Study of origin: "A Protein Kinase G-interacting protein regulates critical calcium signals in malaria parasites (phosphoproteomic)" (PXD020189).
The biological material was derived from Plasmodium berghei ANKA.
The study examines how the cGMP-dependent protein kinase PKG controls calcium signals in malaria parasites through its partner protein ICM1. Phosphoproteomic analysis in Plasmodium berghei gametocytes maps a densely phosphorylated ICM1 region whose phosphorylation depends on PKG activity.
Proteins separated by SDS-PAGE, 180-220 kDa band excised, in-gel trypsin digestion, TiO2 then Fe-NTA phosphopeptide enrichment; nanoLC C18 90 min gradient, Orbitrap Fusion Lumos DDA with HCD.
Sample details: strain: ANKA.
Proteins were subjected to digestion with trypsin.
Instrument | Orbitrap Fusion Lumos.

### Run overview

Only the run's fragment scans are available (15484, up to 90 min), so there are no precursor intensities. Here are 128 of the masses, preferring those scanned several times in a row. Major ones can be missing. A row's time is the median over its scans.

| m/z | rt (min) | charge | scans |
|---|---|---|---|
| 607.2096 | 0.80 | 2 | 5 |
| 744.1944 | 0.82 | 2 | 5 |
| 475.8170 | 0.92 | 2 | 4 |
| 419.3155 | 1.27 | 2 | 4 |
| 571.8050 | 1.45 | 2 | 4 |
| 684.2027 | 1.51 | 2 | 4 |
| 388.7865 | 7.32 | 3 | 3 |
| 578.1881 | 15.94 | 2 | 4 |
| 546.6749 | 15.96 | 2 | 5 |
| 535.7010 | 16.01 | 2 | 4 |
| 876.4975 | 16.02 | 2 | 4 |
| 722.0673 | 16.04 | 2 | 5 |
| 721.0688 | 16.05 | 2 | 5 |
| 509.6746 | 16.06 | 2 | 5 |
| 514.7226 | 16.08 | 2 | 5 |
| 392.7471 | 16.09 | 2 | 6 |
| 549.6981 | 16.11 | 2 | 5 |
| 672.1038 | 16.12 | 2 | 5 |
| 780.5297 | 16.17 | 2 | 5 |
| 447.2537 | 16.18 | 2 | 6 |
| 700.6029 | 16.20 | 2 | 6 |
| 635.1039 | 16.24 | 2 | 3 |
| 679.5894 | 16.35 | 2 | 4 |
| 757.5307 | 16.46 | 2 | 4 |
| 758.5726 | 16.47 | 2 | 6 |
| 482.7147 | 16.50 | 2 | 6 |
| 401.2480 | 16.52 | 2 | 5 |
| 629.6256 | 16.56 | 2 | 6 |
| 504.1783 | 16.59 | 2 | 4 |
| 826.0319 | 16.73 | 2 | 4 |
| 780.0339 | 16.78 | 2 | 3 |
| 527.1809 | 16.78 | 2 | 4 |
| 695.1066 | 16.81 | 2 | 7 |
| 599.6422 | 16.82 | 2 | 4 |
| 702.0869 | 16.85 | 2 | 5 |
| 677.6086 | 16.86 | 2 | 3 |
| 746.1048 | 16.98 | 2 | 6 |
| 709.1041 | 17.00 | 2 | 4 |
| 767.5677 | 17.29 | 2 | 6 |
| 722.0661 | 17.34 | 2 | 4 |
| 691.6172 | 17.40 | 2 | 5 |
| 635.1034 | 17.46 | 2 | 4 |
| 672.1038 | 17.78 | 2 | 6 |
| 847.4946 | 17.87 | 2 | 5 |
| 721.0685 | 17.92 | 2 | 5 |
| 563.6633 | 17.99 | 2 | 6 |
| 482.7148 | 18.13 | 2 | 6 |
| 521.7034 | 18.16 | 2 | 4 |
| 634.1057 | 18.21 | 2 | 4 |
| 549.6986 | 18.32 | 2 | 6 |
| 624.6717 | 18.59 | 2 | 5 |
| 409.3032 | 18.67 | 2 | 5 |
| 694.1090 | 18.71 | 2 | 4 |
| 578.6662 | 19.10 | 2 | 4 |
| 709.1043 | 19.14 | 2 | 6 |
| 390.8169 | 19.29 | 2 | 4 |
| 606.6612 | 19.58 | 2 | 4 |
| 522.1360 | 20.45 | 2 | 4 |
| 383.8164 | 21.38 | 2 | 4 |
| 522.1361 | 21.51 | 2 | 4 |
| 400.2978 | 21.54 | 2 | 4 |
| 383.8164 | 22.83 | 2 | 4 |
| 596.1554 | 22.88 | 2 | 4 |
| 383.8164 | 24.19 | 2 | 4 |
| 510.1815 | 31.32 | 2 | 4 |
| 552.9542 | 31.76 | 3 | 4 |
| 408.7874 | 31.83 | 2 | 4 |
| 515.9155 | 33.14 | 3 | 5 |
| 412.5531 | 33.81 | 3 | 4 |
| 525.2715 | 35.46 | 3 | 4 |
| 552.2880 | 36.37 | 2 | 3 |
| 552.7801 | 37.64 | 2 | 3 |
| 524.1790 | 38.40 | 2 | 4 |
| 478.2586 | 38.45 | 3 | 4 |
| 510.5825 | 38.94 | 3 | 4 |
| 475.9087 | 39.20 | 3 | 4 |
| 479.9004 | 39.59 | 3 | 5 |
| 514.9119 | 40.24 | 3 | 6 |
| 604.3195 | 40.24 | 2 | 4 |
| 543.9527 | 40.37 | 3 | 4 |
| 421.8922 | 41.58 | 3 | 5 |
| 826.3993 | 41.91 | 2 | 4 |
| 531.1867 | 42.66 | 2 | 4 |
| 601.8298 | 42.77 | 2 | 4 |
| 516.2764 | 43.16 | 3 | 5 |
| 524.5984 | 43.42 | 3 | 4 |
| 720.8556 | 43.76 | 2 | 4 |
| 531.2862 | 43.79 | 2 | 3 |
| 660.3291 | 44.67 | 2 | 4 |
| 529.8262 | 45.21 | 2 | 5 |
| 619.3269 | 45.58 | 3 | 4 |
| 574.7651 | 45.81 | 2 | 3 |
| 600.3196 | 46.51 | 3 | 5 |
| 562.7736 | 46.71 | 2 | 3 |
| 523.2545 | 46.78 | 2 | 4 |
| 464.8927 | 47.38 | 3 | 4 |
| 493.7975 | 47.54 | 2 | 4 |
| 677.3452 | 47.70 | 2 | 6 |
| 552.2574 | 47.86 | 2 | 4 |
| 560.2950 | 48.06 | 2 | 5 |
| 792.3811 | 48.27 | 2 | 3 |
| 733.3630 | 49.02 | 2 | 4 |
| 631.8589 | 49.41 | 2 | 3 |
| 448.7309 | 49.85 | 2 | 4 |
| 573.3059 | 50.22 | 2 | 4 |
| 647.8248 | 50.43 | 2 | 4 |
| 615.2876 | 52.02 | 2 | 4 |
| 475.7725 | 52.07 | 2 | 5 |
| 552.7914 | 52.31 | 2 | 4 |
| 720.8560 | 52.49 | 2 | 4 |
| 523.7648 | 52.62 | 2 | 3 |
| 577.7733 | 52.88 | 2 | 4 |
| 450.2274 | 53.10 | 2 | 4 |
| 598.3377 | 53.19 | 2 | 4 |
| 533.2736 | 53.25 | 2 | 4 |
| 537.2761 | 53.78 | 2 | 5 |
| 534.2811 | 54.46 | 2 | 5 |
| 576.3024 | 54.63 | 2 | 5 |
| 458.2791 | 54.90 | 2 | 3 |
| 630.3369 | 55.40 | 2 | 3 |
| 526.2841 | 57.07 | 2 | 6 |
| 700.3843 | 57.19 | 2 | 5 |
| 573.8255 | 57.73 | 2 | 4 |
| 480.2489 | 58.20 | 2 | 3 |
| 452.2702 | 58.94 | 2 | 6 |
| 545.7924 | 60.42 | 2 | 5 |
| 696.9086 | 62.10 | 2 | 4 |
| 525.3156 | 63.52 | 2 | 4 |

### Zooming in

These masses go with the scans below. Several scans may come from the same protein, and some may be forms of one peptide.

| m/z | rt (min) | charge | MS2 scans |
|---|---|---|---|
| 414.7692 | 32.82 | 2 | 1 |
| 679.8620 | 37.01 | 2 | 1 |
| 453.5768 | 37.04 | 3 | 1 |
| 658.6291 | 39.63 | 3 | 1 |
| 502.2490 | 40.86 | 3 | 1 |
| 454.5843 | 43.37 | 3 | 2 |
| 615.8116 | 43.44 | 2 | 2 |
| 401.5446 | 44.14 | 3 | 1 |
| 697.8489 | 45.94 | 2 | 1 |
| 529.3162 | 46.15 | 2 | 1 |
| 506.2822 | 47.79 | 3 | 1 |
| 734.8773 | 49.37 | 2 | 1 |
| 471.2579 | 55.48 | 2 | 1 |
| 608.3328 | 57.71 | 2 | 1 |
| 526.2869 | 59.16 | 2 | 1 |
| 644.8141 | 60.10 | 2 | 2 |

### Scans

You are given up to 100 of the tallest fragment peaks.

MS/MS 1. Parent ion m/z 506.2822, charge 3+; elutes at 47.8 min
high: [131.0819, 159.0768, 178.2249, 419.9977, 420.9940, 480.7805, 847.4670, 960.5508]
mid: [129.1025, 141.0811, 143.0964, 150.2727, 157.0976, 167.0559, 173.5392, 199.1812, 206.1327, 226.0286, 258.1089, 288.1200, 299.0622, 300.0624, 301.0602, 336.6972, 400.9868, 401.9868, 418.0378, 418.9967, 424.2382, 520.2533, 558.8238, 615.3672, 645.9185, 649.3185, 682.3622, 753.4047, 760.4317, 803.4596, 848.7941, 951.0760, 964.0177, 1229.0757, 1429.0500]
Best match: SAELGVLSSQELKR, 90%
From: DNA-directed RNA polymerase subunit (PBANKA_1109000, A0A509ALV5)
Peak annotations: y6 = 760.4317, y7 +S = 847.4670, y7^2 = 424.2382, y8 +L = 960.5508, y8^2 = 480.7805, y10^2 +GV = 558.8238, y11^2 +L = 615.3672, b2 +SA = 159.0768, b3 +E = 288.1200, a2 = 131.0819

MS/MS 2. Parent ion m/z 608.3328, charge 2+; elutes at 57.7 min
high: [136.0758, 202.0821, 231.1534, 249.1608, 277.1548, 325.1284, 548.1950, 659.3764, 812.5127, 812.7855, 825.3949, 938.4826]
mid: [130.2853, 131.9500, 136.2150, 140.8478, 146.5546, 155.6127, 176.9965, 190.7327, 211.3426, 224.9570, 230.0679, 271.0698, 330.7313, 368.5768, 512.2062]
Best match: NSELLQGVLDK, 60%; something unlisted, 40%
From: DNA-directed RNA polymerase subunit (PBANKA_1109000, A0A509ALV5), if the peptide is right
Peak annotations: y6 = 659.3764, b2 +NS = 202.0821

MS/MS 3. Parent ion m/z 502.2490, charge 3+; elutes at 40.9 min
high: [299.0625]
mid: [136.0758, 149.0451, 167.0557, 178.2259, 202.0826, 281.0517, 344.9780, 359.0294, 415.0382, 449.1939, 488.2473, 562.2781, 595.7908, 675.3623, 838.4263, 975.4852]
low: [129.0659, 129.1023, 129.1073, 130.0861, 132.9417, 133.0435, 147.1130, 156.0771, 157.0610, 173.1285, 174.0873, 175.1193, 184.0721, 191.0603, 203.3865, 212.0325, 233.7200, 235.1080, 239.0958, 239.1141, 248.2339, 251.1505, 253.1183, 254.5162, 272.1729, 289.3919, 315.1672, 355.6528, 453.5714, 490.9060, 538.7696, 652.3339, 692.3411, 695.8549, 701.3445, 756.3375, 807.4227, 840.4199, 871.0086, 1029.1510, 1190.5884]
Best match: NSINTHYIIC[Carbamidomethyl]NR, 99%
From: Ubiquitin carboxyl-terminal hydrolase, putative (PBANKA_0210600, A0A509AEF7)
Peak annotations: y1 +R = 175.1193, y3 +C[Carbamidomethyl]N = 449.1939, y4 +I = 562.2781, y5 +I = 675.3623, y6 +Y = 838.4263, y7 +H = 975.4852, y7^2 = 488.2473, y8^2 +T = 538.7696, y9^2 +N = 595.7908, y10^2 +I = 652.3339, y11^2 +S = 695.8549, b2 +NS = 202.0826, b3 +I = 315.1672, b2-H2O = 184.0721, a2 = 174.0873, imm(C(cam)) = 133.0435, imm(Y) = 136.0758

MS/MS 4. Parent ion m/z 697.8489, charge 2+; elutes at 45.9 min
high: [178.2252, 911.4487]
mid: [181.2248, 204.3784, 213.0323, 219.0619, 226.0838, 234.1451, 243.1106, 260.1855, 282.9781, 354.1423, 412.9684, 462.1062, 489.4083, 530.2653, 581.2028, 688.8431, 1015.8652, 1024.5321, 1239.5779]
Best match: QNQISNFSEISK, 90%
From: Ubiquitin carboxyl-terminal hydrolase, putative (PBANKA_0210600, A0A509AEF7)
Peak annotations: y2 +SK = 234.1451, y8 = 911.4487, y9 +I = 1024.5321, b2 +QN = 243.1106, b2-NH3 = 226.0838, b3-NH3 = 354.1423, precursor-H2O^2 = 688.8431

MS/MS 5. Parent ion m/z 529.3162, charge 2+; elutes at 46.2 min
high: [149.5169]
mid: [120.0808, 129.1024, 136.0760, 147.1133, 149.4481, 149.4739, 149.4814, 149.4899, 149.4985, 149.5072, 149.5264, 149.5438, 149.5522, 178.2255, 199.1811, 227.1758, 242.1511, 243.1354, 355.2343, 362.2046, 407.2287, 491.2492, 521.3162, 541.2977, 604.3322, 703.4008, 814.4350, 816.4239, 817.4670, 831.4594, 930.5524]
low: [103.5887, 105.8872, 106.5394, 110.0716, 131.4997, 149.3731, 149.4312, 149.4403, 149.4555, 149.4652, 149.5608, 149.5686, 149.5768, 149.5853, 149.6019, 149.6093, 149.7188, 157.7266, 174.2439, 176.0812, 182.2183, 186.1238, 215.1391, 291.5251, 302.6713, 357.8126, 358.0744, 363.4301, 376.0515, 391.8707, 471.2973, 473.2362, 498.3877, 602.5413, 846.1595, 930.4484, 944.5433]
Best match: ILQVIENTK, 99%
From: DNA-directed RNA polymerase subunit (PBANKA_1109000, A0A509ALV5)
Peak annotations: y1 +K = 147.1133, y3 +NT = 362.2046, y4 +E = 491.2492, y5 +I = 604.3322, y5^2 = 302.6713, y6 +V = 703.4008, y7 +Q = 831.4594, y8 +L = 944.5433, b2 +IL = 227.1758, b3 +Q = 355.2343, y1-H2O = 129.1024, y4-H2O = 473.2362, y7-NH3 = 814.4350, y7-H2O^2 = 407.2287, a2 = 199.1811

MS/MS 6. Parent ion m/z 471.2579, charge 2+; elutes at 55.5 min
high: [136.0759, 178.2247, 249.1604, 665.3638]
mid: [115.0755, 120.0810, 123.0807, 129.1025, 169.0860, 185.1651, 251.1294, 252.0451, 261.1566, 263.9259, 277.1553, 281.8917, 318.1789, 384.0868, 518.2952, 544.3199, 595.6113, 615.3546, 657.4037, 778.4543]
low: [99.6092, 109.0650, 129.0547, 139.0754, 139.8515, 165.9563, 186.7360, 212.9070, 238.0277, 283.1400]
Best match: YIFSLGNK, 90%
From: Ubiquitin carboxyl-terminal hydrolase, putative (PBANKA_0210600, A0A509AEF7)
Peak annotations: y2 +NK = 261.1566, y3 +G = 318.1789, y5 +SL = 518.2952, y6 +F = 665.3638, y7 +I = 778.4543, b2 +YI = 277.1553, y1-H2O = 129.1025, a2 = 249.1604, imm(F) = 120.0810, imm(Y) = 136.0759

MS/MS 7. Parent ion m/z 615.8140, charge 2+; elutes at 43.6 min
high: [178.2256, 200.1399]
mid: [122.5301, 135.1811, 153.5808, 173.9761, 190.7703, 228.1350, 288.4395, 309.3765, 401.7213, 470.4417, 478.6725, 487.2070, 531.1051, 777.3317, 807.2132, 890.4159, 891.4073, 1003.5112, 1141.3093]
Best match: NILIEEENEK, 90%
From: Ubiquitin carboxyl-terminal hydrolase, putative (PBANKA_0210600, A0A509AEF7)
Peak annotations: y6 = 777.3317, y7 +I = 890.4159, y8 +L = 1003.5112, b2 +NI = 228.1350, a2 = 200.1399

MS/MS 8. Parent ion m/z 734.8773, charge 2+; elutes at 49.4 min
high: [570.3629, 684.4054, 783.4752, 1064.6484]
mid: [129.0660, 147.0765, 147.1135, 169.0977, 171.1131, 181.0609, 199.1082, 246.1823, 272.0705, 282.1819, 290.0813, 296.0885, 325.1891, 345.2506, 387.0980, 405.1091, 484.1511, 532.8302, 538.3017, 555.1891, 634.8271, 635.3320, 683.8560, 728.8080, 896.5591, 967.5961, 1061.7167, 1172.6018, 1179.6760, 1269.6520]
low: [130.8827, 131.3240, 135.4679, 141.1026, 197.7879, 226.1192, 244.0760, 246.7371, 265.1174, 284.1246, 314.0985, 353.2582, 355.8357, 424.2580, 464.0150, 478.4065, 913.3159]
Best match: EC[Carbamidomethyl]DPALVNPQVVK, 99%
From: Ubiquitin carboxyl-terminal hydrolase, putative (PBANKA_0210600, A0A509AEF7)
Peak annotations: y1 +K = 147.1135, y2 +V = 246.1823, y3 +V = 345.2506, y5 +PQ = 570.3629, y6 +N = 684.4054, y7 +V = 783.4752, y8 +L = 896.5591, y9 +A = 967.5961, y10 +P = 1064.6484, y10^2 = 532.8302, y11 +D = 1179.6760, b2 +EC[Carbamidomethyl] = 290.0813, b3 +D = 405.1091, b2-H2O = 272.0705, b3-H2O = 387.0980, b4-H2O = 484.1511, b5-H2O = 555.1891, internal-PA-CO = 141.1026, internal-PA = 169.0977, internal-PQ = 226.1192, internal-PAL = 282.1819, internal-DPA = 284.1246, internal-PQV = 325.1891, internal-LVNP = 424.2580

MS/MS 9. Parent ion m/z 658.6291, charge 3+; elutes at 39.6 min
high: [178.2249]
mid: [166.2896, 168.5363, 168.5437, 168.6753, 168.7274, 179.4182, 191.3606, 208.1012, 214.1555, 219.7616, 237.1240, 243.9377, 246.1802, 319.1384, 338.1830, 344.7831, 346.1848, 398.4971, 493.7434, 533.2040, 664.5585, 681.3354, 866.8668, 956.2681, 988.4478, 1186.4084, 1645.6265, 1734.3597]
Best match: unassigned

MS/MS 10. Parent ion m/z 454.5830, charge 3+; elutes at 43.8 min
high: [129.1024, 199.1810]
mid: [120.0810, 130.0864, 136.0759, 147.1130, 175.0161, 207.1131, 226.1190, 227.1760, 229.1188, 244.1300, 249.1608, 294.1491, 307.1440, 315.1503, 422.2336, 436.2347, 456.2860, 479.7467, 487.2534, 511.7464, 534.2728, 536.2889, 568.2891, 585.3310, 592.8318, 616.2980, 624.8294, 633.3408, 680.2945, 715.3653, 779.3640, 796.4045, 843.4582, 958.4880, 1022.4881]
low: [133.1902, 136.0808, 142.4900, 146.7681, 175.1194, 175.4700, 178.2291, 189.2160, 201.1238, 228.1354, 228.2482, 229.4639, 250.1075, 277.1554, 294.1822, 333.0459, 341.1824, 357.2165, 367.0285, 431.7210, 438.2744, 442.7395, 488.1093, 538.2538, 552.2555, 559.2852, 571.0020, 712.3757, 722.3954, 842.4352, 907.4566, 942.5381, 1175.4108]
Best match: LLLDKVEEQM[Oxidation]K, 99%
From: Ubiquitin carboxyl-terminal hydrolase, putative (PBANKA_0210600, A0A509AEF7)
Peak annotations: y1 +K = 147.1130, y2 +M[Oxidation] = 294.1491, y5 +EEQ = 680.2945, y6 +V = 779.3640, y7 +K = 907.4566, y8 +D = 1022.4881, y8^2 = 511.7464, y9^2 +L = 568.2891, y10^2 +L = 624.8294, b2 +LL = 227.1760, y1-H2O = 129.1024, y1-NH3 = 130.0864, y4-CH4SO = 487.2534, y5-CH4SO = 616.2980, y6-CH4SO = 715.3653, y7-CH4SO = 843.4582, y8-CH4SO = 958.4880, y8-CH4SO^2 = 479.7467, y9-CH4SO^2 = 536.2889, y9-H2O^2 = 559.2852, y10-CH4SO^2 = 592.8318, a2 = 199.1810, internal-LDK = 357.2165, internal-LDKV = 456.2860

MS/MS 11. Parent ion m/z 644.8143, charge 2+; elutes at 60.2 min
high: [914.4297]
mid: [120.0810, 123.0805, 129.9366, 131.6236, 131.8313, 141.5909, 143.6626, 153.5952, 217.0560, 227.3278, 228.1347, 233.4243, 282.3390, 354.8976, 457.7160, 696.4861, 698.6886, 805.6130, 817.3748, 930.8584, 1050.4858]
Best match: AGVFPFGSESYK, 90%
From: Ubiquitin carboxyl-terminal hydrolase, putative (PBANKA_0210600, A0A509AEF7)
Peak annotations: y7 = 817.3748, y8 +P = 914.4297, y8^2 = 457.7160, b3 +AGV = 228.1347, imm(F) = 120.0810

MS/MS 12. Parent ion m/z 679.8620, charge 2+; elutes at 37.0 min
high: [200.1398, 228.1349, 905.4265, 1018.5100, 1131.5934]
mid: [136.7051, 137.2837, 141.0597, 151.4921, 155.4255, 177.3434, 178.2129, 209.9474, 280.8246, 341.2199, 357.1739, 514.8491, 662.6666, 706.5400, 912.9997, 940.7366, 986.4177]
Compared with scan 7, the neutral mass is about 128.10 Da heavier. Recurring here: scan 7's b2. Shifted by that mass: that scan's y6 to 905.4265 (y7 here), y7 to 1018.5100 (y8 here), y8 to 1131.5934 (y9 here).
Best match: NILIEEENEKK, 90%
From: Ubiquitin carboxyl-terminal hydrolase, putative (PBANKA_0210600, A0A509AEF7)
Peak annotations: y7 = 905.4265, y8 +I = 1018.5100, y9 +L = 1131.5934, b2 +NI = 228.1349, b3 +L = 341.2199, a2 = 200.1398

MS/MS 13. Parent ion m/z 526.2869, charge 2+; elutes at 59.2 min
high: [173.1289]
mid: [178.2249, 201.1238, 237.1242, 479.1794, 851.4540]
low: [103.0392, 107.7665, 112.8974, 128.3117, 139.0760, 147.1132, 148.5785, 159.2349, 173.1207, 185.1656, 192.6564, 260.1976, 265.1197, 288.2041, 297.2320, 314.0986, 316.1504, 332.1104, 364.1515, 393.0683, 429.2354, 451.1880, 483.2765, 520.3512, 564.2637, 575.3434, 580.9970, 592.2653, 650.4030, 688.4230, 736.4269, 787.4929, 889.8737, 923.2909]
Best match: SLDSEFILK, 99%
From: Ubiquitin carboxyl-terminal hydrolase, putative (PBANKA_0210600, A0A509AEF7)
Peak annotations: y1 +K = 147.1132, y2 +L = 260.1976, y4 +FI = 520.3512, y6 +SE = 736.4269, y7 +D = 851.4540, b2 +SL = 201.1238, b3 +D = 316.1504, a2 = 173.1289, internal-DSE-H2O = 314.0986, internal-DSE = 332.1104, internal-SEF = 364.1515, internal-DSEF = 479.1794

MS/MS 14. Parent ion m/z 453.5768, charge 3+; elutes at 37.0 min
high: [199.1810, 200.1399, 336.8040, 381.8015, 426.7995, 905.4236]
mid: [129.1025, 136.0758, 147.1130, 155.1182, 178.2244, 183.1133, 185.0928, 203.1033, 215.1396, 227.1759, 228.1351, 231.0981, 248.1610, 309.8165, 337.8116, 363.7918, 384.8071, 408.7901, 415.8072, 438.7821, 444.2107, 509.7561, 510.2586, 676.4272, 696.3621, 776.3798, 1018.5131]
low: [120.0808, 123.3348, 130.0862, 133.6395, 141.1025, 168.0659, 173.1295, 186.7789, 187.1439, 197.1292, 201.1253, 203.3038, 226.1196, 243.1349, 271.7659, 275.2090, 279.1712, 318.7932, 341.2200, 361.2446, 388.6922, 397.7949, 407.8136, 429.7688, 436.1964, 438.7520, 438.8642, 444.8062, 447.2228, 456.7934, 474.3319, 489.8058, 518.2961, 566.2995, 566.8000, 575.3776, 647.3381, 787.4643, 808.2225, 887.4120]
Same neutral mass as scan 12, at another charge and at about the same time. Recurring here: scan 12's b2, b3, y7 and y8.
Best match: NILIEEENEKK, 99%
From: Ubiquitin carboxyl-terminal hydrolase, putative (PBANKA_0210600, A0A509AEF7)
Peak annotations: y1 +K = 147.1130, y2 +K = 275.2090, y4 +NE = 518.2961, y5 +E = 647.3381, y6 +E = 776.3798, y6^2 = 388.6922, y7 +E = 905.4236, y8 +I = 1018.5131, y8^2 = 509.7561, y9^2 +L = 566.2995, b2 +NI = 228.1351, b3 +L = 341.2200, y1-H2O = 129.1025, y1-NH3 = 130.0862, y7-H2O = 887.4120, y7-H2O^2 = 444.2107, a2 = 200.1399, y8^2 isotope = 510.2586, y9^2 isotope = 566.8000

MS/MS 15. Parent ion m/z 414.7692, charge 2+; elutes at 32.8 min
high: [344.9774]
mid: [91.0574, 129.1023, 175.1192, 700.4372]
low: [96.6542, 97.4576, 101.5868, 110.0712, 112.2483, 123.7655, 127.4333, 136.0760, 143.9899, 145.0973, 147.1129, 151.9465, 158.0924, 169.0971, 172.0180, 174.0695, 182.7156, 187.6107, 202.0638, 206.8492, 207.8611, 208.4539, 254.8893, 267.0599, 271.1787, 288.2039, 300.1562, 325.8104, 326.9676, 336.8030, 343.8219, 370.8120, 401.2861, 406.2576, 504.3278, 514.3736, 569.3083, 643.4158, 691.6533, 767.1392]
Best match: KGEIILR, 99%
From: Ubiquitin carboxyl-terminal hydrolase, putative (PBANKA_0210600, A0A509AEF7)
Peak annotations: y1 +R = 175.1192, y2 +L = 288.2039, y3 +I = 401.2861, y4 +I = 514.3736, y5 +E = 643.4158, y6 +G = 700.4372, y1-NH3 = 158.0924, y2-NH3 = 271.1787, b2-NH3 = 169.0971, precursor-NH3^2 = 406.2576, internal-GEI = 300.1562

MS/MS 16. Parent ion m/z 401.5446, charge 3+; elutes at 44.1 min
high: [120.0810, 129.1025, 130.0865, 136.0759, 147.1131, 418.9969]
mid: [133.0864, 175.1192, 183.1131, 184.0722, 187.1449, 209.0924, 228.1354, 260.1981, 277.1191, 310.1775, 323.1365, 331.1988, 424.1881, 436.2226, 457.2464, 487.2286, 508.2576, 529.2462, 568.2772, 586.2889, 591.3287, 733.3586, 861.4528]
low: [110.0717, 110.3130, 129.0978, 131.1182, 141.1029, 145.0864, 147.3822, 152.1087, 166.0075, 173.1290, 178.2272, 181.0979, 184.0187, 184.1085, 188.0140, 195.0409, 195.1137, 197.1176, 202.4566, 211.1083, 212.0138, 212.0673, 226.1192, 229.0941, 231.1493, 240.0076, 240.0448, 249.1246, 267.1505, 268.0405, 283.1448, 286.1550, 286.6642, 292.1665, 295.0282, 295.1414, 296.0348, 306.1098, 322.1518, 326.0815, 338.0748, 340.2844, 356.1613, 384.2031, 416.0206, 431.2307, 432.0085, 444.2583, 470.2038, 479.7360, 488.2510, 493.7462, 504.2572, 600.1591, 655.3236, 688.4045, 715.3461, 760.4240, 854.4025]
Best match: LNNKFEFYK, 99%
From: Ubiquitin carboxyl-terminal hydrolase, putative (PBANKA_0210600, A0A509AEF7)
Peak annotations: y1 +K = 147.1131, y2 +Y = 310.1775, y3 +F = 457.2464, y4 +E = 586.2889, y5 +F = 733.3586, y6 +K = 861.4528, y6^2 = 431.2307, y7^2 +N = 488.2510, b2 +LN = 228.1354, y1-H2O = 129.1025, y1-NH3 = 130.0865, y2-H2O = 292.1665, y4-H2O = 568.2772, y5-H2O = 715.3461, y7-NH3^2 = 479.7360, b2-NH3 = 211.1083, internal-FEF = 424.1881, internal-NNKF = 504.2572, imm(F) = 120.0810, imm(Y) = 136.0759

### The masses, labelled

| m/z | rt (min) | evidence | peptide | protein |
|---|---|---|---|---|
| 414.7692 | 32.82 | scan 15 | KGEIILR | Ubiquitin carboxyl-terminal hydrolase, putative (A0A509AEF7) |
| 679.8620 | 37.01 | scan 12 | NILIEEENEKK | Ubiquitin carboxyl-terminal hydrolase, putative (A0A509AEF7) |
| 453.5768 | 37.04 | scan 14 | NILIEEENEKK | Ubiquitin carboxyl-terminal hydrolase, putative (A0A509AEF7) |
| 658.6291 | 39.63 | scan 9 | not assigned | - |
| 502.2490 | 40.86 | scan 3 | NSINTHYIIC[Carbamidomethyl]NR | Ubiquitin carboxyl-terminal hydrolase, putative (A0A509AEF7) |
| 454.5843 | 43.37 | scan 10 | LLLDKVEEQM[Oxidation]K | Ubiquitin carboxyl-terminal hydrolase, putative (A0A509AEF7) |
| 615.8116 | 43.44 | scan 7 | NILIEEENEK | Ubiquitin carboxyl-terminal hydrolase, putative (A0A509AEF7) |
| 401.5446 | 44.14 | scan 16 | LNNKFEFYK | Ubiquitin carboxyl-terminal hydrolase, putative (A0A509AEF7) |
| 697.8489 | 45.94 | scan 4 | QNQISNFSEISK | Ubiquitin carboxyl-terminal hydrolase, putative (A0A509AEF7) |
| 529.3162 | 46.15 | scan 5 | ILQVIENTK | DNA-directed RNA polymerase subunit (A0A509ALV5) |
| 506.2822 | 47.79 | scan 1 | SAELGVLSSQELKR | DNA-directed RNA polymerase subunit (A0A509ALV5) |
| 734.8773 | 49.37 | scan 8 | EC[Carbamidomethyl]DPALVNPQVVK | Ubiquitin carboxyl-terminal hydrolase, putative (A0A509AEF7) |
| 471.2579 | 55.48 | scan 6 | YIFSLGNK | Ubiquitin carboxyl-terminal hydrolase, putative (A0A509AEF7) |
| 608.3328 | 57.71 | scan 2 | NSELLQGVLDK (uncertain) | DNA-directed RNA polymerase subunit (A0A509ALV5), if the peptide is right |
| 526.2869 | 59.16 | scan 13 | SLDSEFILK | Ubiquitin carboxyl-terminal hydrolase, putative (A0A509AEF7) |
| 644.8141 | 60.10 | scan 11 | AGVFPFGSESYK | Ubiquitin carboxyl-terminal hydrolase, putative (A0A509AEF7) |

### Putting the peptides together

- Scans 1 and 5: 2 peptides of DNA-directed RNA polymerase subunit (PBANKA_1109000, A0A509ALV5). These scans cover residues 14-27 and 1954-1962 of its 2580 residues. Scan 2 may belong here too.
- Scans 3, 4, 6, 7, 8, 10, 11, 12, 13, 14, 15 and 16: 11 peptides of Ubiquitin carboxyl-terminal hydrolase, putative (PBANKA_0210600, A0A509AEF7). These scans cover residues 273-291, 524-532, 755-765, 816-826, 935-943, 1054-1066, 1656-1663, 1700-1711 and 1832-1843 of its 2788 residues.